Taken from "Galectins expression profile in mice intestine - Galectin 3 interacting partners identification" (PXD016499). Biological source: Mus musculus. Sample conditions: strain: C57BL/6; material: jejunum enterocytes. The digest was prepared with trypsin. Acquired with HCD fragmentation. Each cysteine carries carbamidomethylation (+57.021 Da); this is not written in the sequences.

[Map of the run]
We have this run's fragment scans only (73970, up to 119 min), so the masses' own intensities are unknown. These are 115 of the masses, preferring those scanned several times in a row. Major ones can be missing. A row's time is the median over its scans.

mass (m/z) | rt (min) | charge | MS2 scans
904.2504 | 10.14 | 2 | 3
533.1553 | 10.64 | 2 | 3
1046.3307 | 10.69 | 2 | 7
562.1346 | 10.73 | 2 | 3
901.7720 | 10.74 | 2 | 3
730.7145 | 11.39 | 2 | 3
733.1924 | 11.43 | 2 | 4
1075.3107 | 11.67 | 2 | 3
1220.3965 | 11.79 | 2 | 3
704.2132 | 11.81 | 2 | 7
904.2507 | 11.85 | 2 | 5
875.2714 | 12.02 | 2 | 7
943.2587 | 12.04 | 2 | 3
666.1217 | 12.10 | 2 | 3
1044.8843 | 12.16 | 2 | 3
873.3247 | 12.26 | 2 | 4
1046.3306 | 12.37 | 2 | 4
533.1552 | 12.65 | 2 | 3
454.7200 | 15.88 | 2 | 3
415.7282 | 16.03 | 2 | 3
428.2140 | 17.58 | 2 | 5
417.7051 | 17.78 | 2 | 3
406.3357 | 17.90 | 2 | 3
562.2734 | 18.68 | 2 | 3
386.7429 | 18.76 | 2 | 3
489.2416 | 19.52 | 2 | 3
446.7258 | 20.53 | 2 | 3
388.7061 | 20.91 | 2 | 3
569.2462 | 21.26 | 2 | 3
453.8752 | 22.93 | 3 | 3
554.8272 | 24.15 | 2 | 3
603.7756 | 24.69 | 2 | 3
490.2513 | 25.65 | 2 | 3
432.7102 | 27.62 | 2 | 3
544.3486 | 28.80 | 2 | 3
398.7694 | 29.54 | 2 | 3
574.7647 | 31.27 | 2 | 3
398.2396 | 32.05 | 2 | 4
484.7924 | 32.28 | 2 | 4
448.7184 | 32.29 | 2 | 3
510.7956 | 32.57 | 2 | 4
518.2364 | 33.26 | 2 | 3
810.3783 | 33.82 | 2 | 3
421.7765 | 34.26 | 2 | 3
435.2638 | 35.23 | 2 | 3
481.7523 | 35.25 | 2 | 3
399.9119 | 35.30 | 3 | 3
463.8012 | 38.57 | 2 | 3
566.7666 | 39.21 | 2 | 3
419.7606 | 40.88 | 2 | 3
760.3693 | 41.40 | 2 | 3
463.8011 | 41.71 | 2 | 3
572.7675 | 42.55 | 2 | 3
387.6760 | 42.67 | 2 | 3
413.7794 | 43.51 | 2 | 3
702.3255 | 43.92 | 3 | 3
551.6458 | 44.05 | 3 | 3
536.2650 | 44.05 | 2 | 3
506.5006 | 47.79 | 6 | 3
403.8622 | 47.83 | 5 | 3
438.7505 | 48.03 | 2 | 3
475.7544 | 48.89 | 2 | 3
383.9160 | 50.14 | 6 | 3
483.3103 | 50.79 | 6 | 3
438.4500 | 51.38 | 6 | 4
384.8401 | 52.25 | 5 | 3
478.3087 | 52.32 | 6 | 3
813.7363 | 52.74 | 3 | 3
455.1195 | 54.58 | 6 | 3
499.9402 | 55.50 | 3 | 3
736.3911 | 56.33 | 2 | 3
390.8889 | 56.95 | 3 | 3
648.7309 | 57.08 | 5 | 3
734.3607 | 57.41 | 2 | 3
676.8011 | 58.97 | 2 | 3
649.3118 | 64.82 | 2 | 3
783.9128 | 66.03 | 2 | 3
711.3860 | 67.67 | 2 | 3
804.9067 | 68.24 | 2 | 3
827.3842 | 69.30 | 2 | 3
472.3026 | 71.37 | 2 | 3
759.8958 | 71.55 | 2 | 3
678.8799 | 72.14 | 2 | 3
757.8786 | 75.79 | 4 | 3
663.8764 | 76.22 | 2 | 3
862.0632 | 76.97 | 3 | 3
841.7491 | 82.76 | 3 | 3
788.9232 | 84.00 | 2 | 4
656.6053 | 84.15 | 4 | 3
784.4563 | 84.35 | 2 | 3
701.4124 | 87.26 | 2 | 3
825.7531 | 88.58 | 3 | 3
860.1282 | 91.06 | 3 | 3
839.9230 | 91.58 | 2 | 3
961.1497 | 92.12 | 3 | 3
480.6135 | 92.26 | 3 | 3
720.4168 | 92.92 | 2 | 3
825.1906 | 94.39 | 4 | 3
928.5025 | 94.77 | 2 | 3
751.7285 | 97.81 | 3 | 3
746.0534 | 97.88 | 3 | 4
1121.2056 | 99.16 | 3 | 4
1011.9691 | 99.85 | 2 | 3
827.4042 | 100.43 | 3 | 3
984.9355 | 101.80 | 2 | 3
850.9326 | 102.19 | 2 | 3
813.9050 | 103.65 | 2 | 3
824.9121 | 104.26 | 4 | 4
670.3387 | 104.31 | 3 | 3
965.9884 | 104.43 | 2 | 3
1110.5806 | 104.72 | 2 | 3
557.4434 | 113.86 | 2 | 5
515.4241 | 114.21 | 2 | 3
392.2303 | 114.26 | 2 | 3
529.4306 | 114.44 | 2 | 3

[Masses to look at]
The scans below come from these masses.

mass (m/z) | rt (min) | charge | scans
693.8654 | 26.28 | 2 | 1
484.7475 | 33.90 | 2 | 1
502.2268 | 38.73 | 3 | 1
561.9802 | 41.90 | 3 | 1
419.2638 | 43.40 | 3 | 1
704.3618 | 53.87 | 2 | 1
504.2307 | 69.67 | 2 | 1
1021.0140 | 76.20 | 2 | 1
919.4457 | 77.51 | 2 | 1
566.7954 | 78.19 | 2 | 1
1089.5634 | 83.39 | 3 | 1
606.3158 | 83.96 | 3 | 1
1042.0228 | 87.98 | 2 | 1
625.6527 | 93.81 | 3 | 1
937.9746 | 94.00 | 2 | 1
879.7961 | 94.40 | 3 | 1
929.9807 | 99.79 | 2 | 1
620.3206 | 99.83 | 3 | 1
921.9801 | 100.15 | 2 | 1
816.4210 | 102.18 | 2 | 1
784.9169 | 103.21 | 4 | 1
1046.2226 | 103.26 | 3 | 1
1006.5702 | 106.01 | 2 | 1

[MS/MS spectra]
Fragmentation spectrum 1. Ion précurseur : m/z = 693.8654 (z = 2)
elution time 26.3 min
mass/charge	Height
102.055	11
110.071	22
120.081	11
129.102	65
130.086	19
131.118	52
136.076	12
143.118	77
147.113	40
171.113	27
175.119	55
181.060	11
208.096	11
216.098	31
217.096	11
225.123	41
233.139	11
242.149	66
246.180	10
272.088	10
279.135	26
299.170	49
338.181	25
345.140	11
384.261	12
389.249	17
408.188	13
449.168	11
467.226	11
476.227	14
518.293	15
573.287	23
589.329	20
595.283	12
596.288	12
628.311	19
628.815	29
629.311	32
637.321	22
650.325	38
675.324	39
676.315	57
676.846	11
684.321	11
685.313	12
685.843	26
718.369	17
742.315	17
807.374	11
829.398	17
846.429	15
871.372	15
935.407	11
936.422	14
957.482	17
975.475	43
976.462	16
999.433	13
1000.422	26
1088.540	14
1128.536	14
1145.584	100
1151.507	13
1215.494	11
Proposed peptide: LQGLEQEAENKK
Confidence in the match: secure, 99%
Peak identities:
1145.584,y10
242.149,b2
129.102,y1-H2O
299.170,b3
975.475,y8
225.123,b2-NH3
147.113,y1
629.311,y11-NH3^2 isotope
628.815,y11-NH3^2
573.287,y10^2
637.321,y11^2
589.329,y5
130.086,y1-NH3
628.311,y11-H2O^2
829.398,y7-NH3
389.249,y3
718.369,y6
846.429,y7
518.293,y4
102.055,immonium E

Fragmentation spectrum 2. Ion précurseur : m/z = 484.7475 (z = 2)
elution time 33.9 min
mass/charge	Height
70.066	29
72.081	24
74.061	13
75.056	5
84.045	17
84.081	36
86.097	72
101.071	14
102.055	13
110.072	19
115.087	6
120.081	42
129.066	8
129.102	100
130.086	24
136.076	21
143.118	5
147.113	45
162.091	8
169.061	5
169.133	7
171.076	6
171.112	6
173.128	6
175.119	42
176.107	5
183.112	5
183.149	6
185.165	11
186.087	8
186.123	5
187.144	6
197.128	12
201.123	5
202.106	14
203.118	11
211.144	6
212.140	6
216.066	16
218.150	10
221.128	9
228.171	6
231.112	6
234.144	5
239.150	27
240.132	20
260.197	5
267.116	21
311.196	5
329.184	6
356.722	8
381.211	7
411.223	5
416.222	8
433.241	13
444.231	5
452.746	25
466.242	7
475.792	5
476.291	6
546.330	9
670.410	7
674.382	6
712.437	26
Proposed peptide: M(ox)FQLSQAK
Confidence in the match: secure, 99%
Peak identities:
129.102,y1-H2O
86.097,immonium L/I
147.113,y1
120.081,immonium F
84.081,immonium K-NH3
452.746,precursor-CH4SO^2
130.086,y1-NH3
267.116,a2
84.045,immonium Q-NH3
101.071,immonium Q
433.241,y4
218.150,y2
546.330,y5
231.112,b2-CH4SO
674.382,y6
329.184,y3-NH3
201.123,y2-NH3

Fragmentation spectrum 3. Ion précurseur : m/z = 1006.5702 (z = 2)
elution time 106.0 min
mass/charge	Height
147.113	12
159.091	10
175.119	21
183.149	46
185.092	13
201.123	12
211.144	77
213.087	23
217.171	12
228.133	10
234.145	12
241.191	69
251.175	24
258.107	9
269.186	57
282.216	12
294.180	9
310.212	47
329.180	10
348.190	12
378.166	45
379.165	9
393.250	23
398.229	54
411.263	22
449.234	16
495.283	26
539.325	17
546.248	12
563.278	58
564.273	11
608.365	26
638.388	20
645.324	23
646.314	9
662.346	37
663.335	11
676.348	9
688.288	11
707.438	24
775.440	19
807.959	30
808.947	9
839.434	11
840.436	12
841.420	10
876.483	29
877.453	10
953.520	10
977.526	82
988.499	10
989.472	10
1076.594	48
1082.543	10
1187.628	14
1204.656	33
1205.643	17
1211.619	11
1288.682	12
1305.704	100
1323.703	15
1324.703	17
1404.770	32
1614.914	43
Proposed peptide: (ac)-LLEPLVTQVTTLVNTNSK
Confidence in the match: probable, 85%
Peak identities:
1305.704,y12
977.526,y9
211.144,int(PL)
241.191,a2
563.278,y5
269.186,b2
398.229,b3
1076.594,y10
310.212,int(PLV)
183.149,int(PL-CO)
1614.914,y15
662.346,y6
1204.656,y11
1404.770,y13
807.959,y15^2
876.483,y8
608.365,b5
495.283,b4
251.175,b2-H2O
707.438,b6
645.324,y6-NH3
411.263,int(PLVT)
638.388,int(PLVTQV)
775.440,y7
449.234,y4
1187.628,y11-NH3
1288.682,y12-NH3
234.145,y2
348.190,y3
546.248,y5-NH3
201.123,int(VT)
147.113,y1
228.133,int(QV)
329.180,int(VTQ)

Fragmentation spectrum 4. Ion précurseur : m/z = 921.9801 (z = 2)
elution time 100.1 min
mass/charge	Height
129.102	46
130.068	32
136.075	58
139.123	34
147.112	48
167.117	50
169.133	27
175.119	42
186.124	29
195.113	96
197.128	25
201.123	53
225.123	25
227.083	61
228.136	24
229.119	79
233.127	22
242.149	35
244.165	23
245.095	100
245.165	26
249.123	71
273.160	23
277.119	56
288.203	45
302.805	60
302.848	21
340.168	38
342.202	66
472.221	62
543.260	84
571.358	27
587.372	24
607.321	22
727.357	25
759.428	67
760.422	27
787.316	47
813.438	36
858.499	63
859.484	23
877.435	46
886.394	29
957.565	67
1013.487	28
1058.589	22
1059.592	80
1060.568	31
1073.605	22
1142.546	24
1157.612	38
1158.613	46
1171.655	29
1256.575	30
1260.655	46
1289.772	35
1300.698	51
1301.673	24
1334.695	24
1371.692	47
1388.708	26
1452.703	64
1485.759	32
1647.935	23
Proposed peptide: (+26)-MSINAEDVVVGDLVEVK
Confidence in the match: probable, 85%
Peak identities:
245.095,b2
543.260,b5
759.428,y7
957.565,y9
342.202,int(LVE)
858.499,y8
472.221,b4
227.083,b2-H2O
1300.698,y12
147.112,y1
787.316,b7
129.102,y1-H2O
340.168,b3-H2O
130.068,a1
1485.759,y14
1256.575,b12
1171.655,y11
886.394,b8
587.372,y5

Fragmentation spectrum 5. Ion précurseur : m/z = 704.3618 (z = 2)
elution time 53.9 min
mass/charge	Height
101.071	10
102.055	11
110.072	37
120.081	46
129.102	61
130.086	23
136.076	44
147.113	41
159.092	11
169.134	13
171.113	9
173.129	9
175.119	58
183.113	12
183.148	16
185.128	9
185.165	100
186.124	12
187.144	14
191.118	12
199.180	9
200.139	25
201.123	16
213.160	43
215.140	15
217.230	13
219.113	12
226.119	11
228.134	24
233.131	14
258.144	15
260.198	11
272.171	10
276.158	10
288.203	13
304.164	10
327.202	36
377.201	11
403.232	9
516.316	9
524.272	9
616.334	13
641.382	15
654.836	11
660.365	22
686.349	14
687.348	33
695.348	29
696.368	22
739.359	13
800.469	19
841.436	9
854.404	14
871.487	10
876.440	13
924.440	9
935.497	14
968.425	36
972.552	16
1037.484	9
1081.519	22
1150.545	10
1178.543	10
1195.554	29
Proposed peptide: VINLNDNTFTEK
Confidence in the match: secure, 99%
Peak identities:
185.165,a2
129.102,y1-H2O
120.081,immonium F
213.160,b2
147.113,y1
968.425,y8
327.202,b3
695.348,precursor-H2O^2
1195.554,y10
130.086,y1-NH3
1081.519,y9
258.144,y2-H2O
854.404,y7
739.359,y6
102.055,immonium E
377.201,y3
654.836,y11^2
276.158,y2
1178.543,y10-NH3
524.272,y4

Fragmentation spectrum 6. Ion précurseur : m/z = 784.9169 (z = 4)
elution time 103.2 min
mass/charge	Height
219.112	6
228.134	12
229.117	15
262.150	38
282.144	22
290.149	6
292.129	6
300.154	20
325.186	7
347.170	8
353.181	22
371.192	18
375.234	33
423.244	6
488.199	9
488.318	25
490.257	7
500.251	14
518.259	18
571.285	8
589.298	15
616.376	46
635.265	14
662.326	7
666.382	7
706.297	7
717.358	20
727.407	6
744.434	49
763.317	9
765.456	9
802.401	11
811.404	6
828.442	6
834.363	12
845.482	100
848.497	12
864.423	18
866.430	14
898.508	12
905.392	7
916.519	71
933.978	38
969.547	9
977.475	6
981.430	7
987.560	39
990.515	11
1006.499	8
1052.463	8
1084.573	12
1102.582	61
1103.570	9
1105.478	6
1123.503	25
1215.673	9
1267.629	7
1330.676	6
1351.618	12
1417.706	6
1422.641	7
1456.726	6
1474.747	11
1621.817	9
Proposed peptide: INIDPLVTYQLPFNQLHEALELFHSGK
Confidence in the match: uncertain, 60%
Peak identities:
933.978,y16^2
848.497,b8-H2O
228.134,b2
990.515,y17^2
765.456,b7
1267.629,y11
666.382,b6

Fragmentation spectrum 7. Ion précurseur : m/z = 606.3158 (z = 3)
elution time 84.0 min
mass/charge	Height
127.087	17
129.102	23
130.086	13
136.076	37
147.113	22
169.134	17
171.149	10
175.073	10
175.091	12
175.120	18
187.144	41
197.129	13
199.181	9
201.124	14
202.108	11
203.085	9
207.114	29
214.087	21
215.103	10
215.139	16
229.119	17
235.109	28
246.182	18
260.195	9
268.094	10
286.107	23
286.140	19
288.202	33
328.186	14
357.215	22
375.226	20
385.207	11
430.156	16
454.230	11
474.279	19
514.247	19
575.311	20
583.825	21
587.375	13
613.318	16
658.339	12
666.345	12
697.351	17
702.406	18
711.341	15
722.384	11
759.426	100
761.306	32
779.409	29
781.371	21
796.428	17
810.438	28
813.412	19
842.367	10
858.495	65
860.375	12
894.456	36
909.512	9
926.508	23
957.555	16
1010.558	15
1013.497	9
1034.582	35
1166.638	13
Relative to scan 4, this peptide measures about 26.02 Da lighter. Shared peaks include scan 4's y1, y5, y7, y8 and y9. Moved by the same mass: scan 4's b7 to 761.306, b8 to 860.375.
Proposed peptide: MSINAEDVVVGDLVEVK
Confidence in the match: secure, 99%
Peak identities:
759.426,y7
858.495,y8
761.306,b7
129.102,y1-H2O
357.215,y3-H2O
147.113,y1
375.226,y3
286.140,int(GDL)
702.406,y6
246.182,y2
957.555,y9
430.156,int(NAED)
328.186,int(DLV)
130.086,y1-NH3
587.375,y5
860.375,b8
385.207,int(VGDL)
842.367,b8-H2O

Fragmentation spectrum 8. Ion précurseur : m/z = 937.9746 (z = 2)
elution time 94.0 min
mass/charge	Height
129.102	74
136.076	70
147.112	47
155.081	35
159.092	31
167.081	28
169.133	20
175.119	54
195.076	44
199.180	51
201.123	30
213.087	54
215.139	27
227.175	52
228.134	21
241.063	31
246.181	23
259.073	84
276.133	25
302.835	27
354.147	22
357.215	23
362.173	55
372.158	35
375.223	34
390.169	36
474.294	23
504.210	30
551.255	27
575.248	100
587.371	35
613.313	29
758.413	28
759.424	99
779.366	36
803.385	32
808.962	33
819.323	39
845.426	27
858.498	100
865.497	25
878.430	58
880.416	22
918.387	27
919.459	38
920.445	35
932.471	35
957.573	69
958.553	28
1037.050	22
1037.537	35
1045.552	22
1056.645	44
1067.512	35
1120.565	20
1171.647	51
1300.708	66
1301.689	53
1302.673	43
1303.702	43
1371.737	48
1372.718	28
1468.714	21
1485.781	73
Against scan 7, this peptide measures about 58.01 Da heavier. Recurring here: that scan's y1, y2, y3, y5, y7, y8 and y9. Moved by the same mass: that scan's b7 to 819.323, b8 to 918.387.
Proposed peptide: (ac)-M(ox)SINAEDVVVGDLVEVK
Confidence in the match: probable, 85%
Peak identities:
575.248,b5
858.498,y8
759.424,y7
259.073,b2-H2O
129.102,y1-H2O
1485.781,y14
957.573,y9
1300.708,y12
362.173,a3
213.087,b2-CH4SO
1171.647,y11
1371.737,y13
147.112,y1
1056.645,y10
819.323,b7
390.169,b3
372.158,b3-H2O
587.371,y5
375.223,y3
201.123,int(SI)
504.210,b4
918.387,b8
357.215,y3-H2O
474.294,y4
246.181,y2
228.134,int(IN)

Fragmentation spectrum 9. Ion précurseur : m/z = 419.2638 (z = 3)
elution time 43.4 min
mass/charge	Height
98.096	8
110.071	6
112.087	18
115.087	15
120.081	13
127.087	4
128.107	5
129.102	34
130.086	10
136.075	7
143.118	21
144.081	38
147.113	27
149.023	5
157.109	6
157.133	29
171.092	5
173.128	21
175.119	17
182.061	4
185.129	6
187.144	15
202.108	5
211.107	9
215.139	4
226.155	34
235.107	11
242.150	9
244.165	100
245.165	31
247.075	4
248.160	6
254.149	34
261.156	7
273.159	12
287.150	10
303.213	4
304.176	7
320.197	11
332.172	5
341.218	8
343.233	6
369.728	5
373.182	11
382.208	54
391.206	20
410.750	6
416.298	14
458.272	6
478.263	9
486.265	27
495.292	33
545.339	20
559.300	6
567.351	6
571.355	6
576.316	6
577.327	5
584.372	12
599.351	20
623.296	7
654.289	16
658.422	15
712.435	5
Proposed peptide: LKNELLEIKR
Confidence in the match: probable, 90%
Peak identities:
545.339,y4
112.087,immonium R-NH3
175.119,y1
658.422,y5
416.298,y3
157.109,y1-H2O
303.213,y2

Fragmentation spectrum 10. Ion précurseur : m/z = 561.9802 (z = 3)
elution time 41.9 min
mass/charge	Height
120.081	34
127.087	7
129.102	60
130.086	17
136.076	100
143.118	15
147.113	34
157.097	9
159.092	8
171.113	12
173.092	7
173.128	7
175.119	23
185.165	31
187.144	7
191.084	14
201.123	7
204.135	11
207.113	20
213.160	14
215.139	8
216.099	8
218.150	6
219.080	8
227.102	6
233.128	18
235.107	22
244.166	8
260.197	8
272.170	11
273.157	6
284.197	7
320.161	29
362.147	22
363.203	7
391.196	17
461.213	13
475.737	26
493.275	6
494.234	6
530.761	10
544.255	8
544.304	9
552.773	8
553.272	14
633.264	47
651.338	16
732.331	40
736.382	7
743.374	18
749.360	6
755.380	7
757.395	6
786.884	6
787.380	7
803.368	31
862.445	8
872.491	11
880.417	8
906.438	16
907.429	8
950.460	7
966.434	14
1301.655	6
Proposed peptide: IVAVTGDGVNDSPALKK
Confidence in the match: probable, 85%
Peak identities:
129.102,y1-H2O
147.113,y1
185.165,a2
130.086,y1-NH3
651.338,y13^2
213.160,b2
872.491,y8
284.197,b3

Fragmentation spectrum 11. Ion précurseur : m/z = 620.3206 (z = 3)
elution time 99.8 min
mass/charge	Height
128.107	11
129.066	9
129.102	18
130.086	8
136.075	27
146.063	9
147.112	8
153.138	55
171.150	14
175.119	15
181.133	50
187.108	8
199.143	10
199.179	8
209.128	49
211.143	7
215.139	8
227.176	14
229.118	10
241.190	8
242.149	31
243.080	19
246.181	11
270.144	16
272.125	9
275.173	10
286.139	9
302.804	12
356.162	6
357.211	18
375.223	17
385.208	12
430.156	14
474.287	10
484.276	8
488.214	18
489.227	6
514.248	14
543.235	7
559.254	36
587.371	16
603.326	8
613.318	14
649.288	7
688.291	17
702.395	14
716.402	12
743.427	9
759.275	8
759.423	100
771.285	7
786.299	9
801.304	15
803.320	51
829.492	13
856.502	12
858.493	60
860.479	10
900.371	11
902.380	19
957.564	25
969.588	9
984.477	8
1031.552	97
Relative to scan 4, this peptide measures about 15.99 Da heavier. Recurring here: that scan's y1, y5, y7, y8 and y9. Moved by the same mass: scan 4's b4 to 488.214, b5 to 559.254, b7 to 803.320, b8 to 902.380.
Proposed peptide: (+26)-M(ox)SINAEDVVVGDLVEVK
Confidence in the match: probable, 90%
Peak identities:
759.423,y7
858.493,y8
803.320,b7
559.254,b5
957.564,y9
902.380,b8
243.080,b2-H2O
129.102,y1-H2O
357.211,y3-H2O
488.214,b4
375.223,y3
688.291,b6
587.371,y5
430.156,int(NAED)
702.395,y6
385.208,int(VGDL)
246.181,y2
474.287,y4
286.139,int(GDL)
146.063,a1
272.125,int(VGD)
786.299,b7-NH3
147.112,y1
130.086,y1-NH3
356.162,b3-H2O

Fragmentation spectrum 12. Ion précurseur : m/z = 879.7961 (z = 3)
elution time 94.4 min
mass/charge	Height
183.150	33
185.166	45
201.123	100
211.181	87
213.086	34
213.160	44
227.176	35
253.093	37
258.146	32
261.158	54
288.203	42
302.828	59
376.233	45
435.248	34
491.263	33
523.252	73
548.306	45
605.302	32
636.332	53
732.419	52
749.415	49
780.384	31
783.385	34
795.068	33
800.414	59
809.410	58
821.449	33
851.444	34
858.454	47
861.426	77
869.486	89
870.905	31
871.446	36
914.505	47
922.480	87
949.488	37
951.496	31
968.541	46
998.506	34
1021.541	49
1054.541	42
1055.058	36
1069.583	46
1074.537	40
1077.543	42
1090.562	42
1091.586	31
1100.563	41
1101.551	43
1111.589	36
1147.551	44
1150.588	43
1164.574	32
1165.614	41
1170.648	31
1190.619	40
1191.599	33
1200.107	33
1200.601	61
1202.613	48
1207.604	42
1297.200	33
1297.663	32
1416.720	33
Proposed peptide: (+26)-VIHDNFGIVEGLM(ox)TTVHAITATQK
Confidence in the match: favoured, 70%
Peak identities:
869.486,y8
211.181,a2
922.480,b8
1200.601,y22^2 isotope
800.414,y15-NH3^2
809.410,b7
732.419,y7
1021.541,b9
858.454,y16^2
1069.583,y10
968.541,y9
376.233,b3
548.306,y5
1150.588,b10
1207.604,b11
435.248,y8^2
1200.107,y22^2
491.263,b4
1191.599,y22-NH3^2
258.146,y2-NH3
605.302,b5
1170.648,y11

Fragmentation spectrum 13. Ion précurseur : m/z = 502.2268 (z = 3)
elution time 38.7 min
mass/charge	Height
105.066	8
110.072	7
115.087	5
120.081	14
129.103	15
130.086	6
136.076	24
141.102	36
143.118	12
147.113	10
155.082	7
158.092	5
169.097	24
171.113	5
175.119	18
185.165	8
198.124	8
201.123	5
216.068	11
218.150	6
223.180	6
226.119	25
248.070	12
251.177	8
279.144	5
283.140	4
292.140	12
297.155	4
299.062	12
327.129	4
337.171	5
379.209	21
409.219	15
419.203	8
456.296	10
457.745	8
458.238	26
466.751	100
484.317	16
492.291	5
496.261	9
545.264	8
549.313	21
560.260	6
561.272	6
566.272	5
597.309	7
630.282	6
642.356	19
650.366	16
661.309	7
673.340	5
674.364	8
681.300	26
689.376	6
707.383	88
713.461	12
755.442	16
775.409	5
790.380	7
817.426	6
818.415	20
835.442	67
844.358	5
Proposed peptide: RFDFDYTTM(ox)HR
Confidence in the match: probable, 90%
Peak identities:
681.300,b5
136.076,immonium Y
175.119,y1
120.081,immonium F
496.261,y4-CH4SO
419.203,b3
661.309,y5
597.309,y5-CH4SO
110.072,immonium H
560.260,y4
844.358,b6
566.272,b4
158.092,y1-NH3

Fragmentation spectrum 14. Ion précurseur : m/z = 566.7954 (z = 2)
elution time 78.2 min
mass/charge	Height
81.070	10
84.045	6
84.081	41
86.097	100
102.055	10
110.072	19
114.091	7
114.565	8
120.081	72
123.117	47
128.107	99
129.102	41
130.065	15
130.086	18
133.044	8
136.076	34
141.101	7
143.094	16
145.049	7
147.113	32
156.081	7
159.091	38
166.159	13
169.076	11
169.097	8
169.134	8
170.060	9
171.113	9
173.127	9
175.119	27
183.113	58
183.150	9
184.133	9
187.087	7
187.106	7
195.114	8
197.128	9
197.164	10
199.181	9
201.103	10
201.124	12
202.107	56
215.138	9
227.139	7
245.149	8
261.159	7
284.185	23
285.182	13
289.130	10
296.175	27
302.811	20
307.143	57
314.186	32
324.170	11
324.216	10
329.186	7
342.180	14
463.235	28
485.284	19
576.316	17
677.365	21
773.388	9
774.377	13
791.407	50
Proposed peptide: (ac)-LWNTLGVCK
Confidence in the match: uncertain, 50%
Peak identities:
86.097,immonium L/I
128.107,a1
307.143,y2
791.407,y7
129.102,y1-H2O
84.081,immonium K-NH3
159.091,immonium W
314.186,a2
147.113,y1
463.235,y4
677.365,y6
130.086,y1-NH3
576.316,y5
342.180,b2
774.377,y7-NH3
324.170,b2-H2O
289.130,y2-H2O
133.044,immonium C(cam)

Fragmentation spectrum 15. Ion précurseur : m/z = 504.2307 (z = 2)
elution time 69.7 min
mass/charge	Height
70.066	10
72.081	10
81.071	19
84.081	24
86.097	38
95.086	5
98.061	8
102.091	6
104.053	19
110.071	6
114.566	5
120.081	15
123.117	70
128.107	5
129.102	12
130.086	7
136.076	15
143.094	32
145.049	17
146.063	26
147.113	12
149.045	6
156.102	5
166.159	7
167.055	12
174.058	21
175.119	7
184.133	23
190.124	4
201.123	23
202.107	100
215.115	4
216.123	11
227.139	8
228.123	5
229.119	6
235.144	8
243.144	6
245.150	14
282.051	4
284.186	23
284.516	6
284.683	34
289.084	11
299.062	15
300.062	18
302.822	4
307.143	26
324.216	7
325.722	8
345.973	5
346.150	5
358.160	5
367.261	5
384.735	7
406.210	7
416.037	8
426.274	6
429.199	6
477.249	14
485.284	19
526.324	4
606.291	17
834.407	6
Proposed peptide: (ac)-MDLEAVCK
Confidence in the match: secure, 99%
Peak identities:
86.097,immonium L/I
307.143,y2
146.063,a1
84.081,immonium K-NH3
174.058,b1
104.053,immonium M
606.291,y5
477.249,y4
147.113,y1
129.102,y1-H2O
289.084,b2
72.081,immonium V
406.210,y3
130.086,y1-NH3
429.199,int(DLEA)
834.407,y7
358.160,int(DLE)

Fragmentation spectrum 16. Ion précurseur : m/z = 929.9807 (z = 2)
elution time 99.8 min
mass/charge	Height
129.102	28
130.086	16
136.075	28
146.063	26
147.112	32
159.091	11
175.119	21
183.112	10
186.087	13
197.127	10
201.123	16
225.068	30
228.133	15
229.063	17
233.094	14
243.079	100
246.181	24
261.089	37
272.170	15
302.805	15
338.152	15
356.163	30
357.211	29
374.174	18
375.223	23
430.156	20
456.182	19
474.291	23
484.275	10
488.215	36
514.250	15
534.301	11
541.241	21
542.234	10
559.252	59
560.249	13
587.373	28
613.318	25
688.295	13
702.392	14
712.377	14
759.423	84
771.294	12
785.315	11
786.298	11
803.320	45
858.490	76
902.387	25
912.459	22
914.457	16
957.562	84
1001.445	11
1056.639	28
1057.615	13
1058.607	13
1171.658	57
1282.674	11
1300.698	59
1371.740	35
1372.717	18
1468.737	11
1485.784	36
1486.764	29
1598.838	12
Proposed peptide: (+26)-M(ox)SINAEDVVVGDLVEVK
Confidence in the match: uncertain, 40%
Peak identities:
243.079,b2-H2O
759.423,y7
957.562,y9
858.490,y8
559.252,b5
1300.698,y12
1171.658,y11
803.320,b7
261.089,b2
488.215,b4
1485.784,y14
1371.740,y13
147.112,y1
356.163,b3-H2O
357.211,y3-H2O
1056.639,y10
129.102,y1-H2O
587.373,y5
146.063,a1
902.387,b8
246.181,y2
375.223,y3
474.291,y4
541.241,b5-H2O
430.156,int(NAED)
374.174,b3
130.086,y1-NH3
201.123,int(SI)
228.133,int(IN)
233.094,a2
702.392,y6
688.295,b6
186.087,int(NA)
1598.838,y15
786.298,b7-NH3
1001.445,b9
1282.674,y12-H2O
1468.737,y14-NH3
785.315,b7-H2O
183.112,int(SI-H2O)
542.234,b5-NH3

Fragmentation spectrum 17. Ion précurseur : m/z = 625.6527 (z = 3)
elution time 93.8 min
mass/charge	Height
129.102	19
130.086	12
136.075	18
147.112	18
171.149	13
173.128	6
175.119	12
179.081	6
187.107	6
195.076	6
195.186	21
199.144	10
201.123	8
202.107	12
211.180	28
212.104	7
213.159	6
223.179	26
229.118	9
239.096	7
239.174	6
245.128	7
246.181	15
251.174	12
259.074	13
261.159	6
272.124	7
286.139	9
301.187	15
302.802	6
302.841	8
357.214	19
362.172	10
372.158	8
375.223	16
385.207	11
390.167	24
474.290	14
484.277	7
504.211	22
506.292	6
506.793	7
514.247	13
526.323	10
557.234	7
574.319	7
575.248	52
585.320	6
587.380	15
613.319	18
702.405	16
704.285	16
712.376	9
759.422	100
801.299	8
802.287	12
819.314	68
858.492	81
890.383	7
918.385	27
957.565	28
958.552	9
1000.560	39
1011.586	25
Same neutral mass as scan 8, in a different charge state and at about the same time. The peaks in common include scan 8's y1, y2, y3, y4, y5, y7, y8 and y9.
Proposed peptide: (ac)-M(ox)SINAEDVVVGDLVEVK
Confidence in the match: probable, 90%
Peak identities:
759.422,y7
858.492,y8
819.314,b7
575.248,b5
957.565,y9
918.385,b8
390.167,b3
504.211,b4
357.214,y3-H2O
129.102,y1-H2O
147.112,y1
702.405,y6
704.285,b6
375.223,y3
246.181,y2
587.380,y5
474.290,y4
171.149,int(VV-CO)
259.074,b2-H2O
802.287,b7-NH3
130.086,y1-NH3
385.207,int(VGDL)
362.172,a3
199.144,int(VV)
286.139,int(GDL)
229.118,int(DL)
372.158,b3-H2O
801.299,b7-H2O
201.123,int(SI)
272.124,int(VGD)
557.234,b5-H2O
213.159,int(LV)
173.128,int(SI-CO)

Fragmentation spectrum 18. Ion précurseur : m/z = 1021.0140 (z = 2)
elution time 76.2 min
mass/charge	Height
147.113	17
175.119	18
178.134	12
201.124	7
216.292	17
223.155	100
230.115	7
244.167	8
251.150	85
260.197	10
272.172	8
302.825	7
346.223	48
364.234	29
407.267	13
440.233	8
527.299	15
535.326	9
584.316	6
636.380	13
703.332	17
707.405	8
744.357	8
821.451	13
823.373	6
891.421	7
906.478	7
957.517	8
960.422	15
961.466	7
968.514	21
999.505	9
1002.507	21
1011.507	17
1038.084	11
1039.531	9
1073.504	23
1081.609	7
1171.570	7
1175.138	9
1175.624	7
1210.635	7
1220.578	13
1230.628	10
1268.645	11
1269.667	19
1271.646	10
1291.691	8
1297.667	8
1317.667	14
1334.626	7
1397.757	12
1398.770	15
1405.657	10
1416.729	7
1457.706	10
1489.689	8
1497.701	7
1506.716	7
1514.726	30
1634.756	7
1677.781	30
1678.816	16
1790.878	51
Proposed peptide: HILYGCSEIFNATQFIK
Confidence in the match: secure, 99%
Peak identities:
223.155,a2
251.150,b2
1790.878,y15
346.223,b3-H2O
1514.726,y13
1677.781,y14
364.234,b3
1073.504,b9
968.514,y8
147.113,y1
703.332,b12^2
960.422,b8
527.299,b4
407.267,y3
1220.578,b10
636.380,y5
821.451,y7
260.197,y2
1457.706,y12
1405.657,b12
535.326,y4
707.405,y6
1297.667,y11
1489.689,b13-NH3
744.357,b6
1334.626,b11
891.421,b15^2
1210.635,y10
230.115,int(TQ)
1634.756,b14
1081.609,y9
1506.716,b13
1497.701,y13-NH3
584.316,b5

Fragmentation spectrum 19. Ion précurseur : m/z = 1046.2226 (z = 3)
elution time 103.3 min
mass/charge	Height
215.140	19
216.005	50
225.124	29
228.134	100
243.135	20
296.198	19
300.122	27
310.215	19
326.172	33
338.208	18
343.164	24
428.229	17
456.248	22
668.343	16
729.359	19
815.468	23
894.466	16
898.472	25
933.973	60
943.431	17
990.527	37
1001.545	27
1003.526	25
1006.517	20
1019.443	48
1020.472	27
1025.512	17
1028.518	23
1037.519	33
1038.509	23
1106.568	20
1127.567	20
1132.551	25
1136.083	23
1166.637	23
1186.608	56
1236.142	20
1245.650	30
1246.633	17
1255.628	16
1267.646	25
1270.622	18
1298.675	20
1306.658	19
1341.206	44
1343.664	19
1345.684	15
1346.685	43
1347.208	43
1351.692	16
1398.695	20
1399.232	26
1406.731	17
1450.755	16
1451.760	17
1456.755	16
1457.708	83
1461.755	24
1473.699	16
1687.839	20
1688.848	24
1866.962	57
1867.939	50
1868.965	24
Proposed peptide: INIDPLVTYQLPFNQLHEALELFHSGK
Confidence in the match: probable, 90%
Peak identities:
228.134,b2
933.973,y16^2
1866.962,y16
1186.608,y20^2
1341.206,y23^2
1346.685,b23-NH3^2
990.527,y17^2
326.172,int(IDP)
1001.545,y9
1267.646,y11
343.164,int(NID)
1136.083,y19^2
456.248,b4
1127.567,y19-NH3^2
1236.142,y21^2
1398.695,y24^2
310.215,int(PLV)
428.229,y4

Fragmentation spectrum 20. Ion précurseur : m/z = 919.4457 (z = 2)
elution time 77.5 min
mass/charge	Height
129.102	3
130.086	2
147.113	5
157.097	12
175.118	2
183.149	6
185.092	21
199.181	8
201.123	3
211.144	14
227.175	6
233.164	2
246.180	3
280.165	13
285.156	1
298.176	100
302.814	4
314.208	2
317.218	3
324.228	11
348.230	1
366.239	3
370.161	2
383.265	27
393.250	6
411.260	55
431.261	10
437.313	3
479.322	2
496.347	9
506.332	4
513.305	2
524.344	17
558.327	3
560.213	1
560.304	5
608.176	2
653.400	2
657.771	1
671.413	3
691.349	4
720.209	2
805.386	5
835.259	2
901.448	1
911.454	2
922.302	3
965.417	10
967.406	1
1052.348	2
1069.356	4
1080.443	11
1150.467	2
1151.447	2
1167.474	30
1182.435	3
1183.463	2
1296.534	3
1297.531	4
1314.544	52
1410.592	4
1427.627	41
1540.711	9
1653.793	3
Proposed peptide: SPLIIFSDCNMENAVK
Confidence in the match: secure, 99%
Peak identities:
298.176,b3
411.260,b4
1314.544,y11
1427.627,y12
1167.474,y10
383.265,a4
185.092,b2
524.344,b5
211.144,int(PL)
280.165,b3-H2O
157.097,a2
1080.443,y9
324.228,int(PLI)
965.417,y8
431.261,y4
1540.711,y13
496.347,a5
199.181,int(LI-CO)
393.250,b4-H2O
183.149,int(PL-CO)
227.175,int(LI)
147.113,y1
560.304,y5
805.386,y7
1410.592,y12-NH3
691.349,y6
506.332,b5-H2O
129.102,y1-H2O
437.313,int(PLII)
246.180,y2
671.413,b6
317.218,y3
1653.793,y14
1296.534,y11-H2O
130.086,y1-NH3
653.400,b6-H2O
657.771,y11^2
285.156,int(NAV)

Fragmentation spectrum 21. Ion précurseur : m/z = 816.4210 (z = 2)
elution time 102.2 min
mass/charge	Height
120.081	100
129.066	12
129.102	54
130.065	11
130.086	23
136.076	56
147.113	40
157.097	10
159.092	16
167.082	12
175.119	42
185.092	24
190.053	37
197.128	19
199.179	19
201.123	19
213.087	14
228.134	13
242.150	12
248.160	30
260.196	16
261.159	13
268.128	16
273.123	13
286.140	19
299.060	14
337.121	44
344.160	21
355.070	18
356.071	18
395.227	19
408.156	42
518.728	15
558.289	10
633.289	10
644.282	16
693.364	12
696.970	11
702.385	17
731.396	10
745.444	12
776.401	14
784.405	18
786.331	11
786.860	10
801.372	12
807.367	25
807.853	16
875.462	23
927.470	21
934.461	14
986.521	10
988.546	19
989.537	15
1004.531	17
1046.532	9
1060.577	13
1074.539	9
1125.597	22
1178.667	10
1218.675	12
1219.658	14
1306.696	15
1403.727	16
Proposed peptide: (ac)-M(ox)FAVHLVAFYFTK
Confidence in the match: secure, 99%
Peak identities:
120.081,immonium F
136.076,immonium Y
129.102,y1-H2O
337.121,b2
408.156,b3
147.113,y1
190.053,b1
248.160,y2
875.462,y7
130.086,y1-NH3
1125.597,y9
927.470,b8
344.160,b3-CH4SO
395.227,y3
988.546,y8
644.282,b5
776.401,y6
273.123,b2-CH4SO
693.364,b6-CH4SO
558.289,y4
1074.539,b9

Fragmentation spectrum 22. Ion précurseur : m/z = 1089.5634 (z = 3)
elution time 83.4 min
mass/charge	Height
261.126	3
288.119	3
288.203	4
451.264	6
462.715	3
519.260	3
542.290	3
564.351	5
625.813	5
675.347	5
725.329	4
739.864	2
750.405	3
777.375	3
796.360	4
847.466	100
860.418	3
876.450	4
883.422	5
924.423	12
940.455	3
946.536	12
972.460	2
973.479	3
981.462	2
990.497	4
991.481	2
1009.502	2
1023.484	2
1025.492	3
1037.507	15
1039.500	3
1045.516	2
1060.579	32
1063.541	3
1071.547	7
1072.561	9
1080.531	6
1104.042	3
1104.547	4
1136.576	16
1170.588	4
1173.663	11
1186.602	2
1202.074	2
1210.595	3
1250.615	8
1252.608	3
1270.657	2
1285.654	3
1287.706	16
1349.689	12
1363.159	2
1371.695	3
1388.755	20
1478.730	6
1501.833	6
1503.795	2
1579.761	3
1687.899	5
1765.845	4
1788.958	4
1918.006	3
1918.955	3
Proposed peptide: IM(ox)PHTEAQIVNVETGELTNLNVPGELYIR
Confidence in the match: secure, 99%
Peak identities:
847.466,y7
1060.579,y9
1388.755,y12
1287.706,y11
1136.576,b10
1037.507,b9
946.536,y8
924.423,b8
1349.689,b12
1173.663,y10
1250.615,b11
1478.730,b13
1501.833,y13
451.264,y3
625.813,b11^2
1687.899,y15
564.351,y4
883.422,b16^2
675.347,b12^2
1788.958,y16
990.497,b18^2
1104.547,b20^2 isotope
725.329,b6
1765.845,b16
288.203,y2
796.360,b7
519.260,b9^2
1918.006,y17
462.715,b8^2
261.126,b2
288.119,int(ETG)
1579.761,b14
1210.595,b22^2
750.405,y6
1104.042,b20^2
1503.795,y27^2
739.864,b13^2

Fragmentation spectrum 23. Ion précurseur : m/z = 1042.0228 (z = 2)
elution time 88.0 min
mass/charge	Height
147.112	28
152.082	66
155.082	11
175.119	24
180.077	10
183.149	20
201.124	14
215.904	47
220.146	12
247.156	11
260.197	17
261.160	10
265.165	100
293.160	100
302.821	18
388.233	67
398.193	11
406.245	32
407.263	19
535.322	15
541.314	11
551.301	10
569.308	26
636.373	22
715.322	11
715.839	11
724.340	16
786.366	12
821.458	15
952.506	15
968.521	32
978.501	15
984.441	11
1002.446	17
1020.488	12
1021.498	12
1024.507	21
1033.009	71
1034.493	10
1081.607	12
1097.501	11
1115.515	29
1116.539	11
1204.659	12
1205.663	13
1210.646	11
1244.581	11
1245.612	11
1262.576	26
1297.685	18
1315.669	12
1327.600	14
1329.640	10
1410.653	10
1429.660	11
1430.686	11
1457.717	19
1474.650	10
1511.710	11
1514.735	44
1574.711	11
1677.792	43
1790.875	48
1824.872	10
Compared with scan 18, this peptide measures about 42.02 Da heavier. Shared peaks include that scan's y8, y9, y10, y11, y12, y13, y14 and y15. Moved by the same mass: scan 18's b2 to 293.160, b3 to 406.245, b4 to 569.308, b6 to 786.366, b8 to 1002.446.
Proposed peptide: (ac)-HILYGCSEIFNATQFIK
Confidence in the match: probable, 85%
Peak identities:
265.165,a2
293.160,b2
1033.009,precursor-H2O^2
388.233,b3-H2O
152.082,a1
1790.875,y15
1514.735,y13
1677.792,y14
968.521,y8
406.245,b3
1115.515,b9
147.112,y1
569.308,b4
1262.576,b10
636.373,y5
1457.717,y12
407.263,y3
1297.685,y11
260.197,y2
1002.446,b8
724.340,b12^2
821.458,y7
535.322,y4
786.366,b6
1081.607,y9
984.441,b8-H2O
1097.501,b9-H2O
1429.660,b12-H2O
1210.646,y10
715.322,b12-H2O^2
1244.581,b10-H2O
541.314,y9^2
551.301,b4-H2O
180.077,b1
261.160,int(IF)

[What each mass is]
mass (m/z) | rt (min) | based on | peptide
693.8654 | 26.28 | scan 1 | LQGLEQEAENKK
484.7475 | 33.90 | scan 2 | M(ox)FQLSQAK
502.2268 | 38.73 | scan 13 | RFDFDYTTM(ox)HR
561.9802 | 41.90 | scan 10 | IVAVTGDGVNDSPALKK
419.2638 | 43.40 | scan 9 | LKNELLEIKR
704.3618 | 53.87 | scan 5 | VINLNDNTFTEK
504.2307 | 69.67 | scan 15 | (ac)-MDLEAVCK
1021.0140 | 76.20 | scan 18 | HILYGCSEIFNATQFIK
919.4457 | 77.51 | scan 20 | SPLIIFSDCNMENAVK
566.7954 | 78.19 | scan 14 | (ac)-LWNTLGVCK (uncertain)
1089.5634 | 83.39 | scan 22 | IM(ox)PHTEAQIVNVETGELTNLNVPGELYIR
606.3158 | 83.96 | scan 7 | MSINAEDVVVGDLVEVK
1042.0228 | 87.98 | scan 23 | (ac)-HILYGCSEIFNATQFIK
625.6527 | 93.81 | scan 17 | (ac)-M(ox)SINAEDVVVGDLVEVK
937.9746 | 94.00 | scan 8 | (ac)-M(ox)SINAEDVVVGDLVEVK
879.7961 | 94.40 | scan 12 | (+26)-VIHDNFGIVEGLM(ox)TTVHAITATQK (uncertain)
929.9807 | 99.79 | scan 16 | (+26)-M(ox)SINAEDVVVGDLVEVK (only a guess)
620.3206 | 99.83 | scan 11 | (+26)-M(ox)SINAEDVVVGDLVEVK
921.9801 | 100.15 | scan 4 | (+26)-MSINAEDVVVGDLVEVK
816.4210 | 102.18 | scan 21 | (ac)-M(ox)FAVHLVAFYFTK
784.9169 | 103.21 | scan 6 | INIDPLVTYQLPFNQLHEALELFHSGK (uncertain)
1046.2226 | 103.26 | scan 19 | INIDPLVTYQLPFNQLHEALELFHSGK
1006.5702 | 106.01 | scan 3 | (ac)-LLEPLVTQVTTLVNTNSK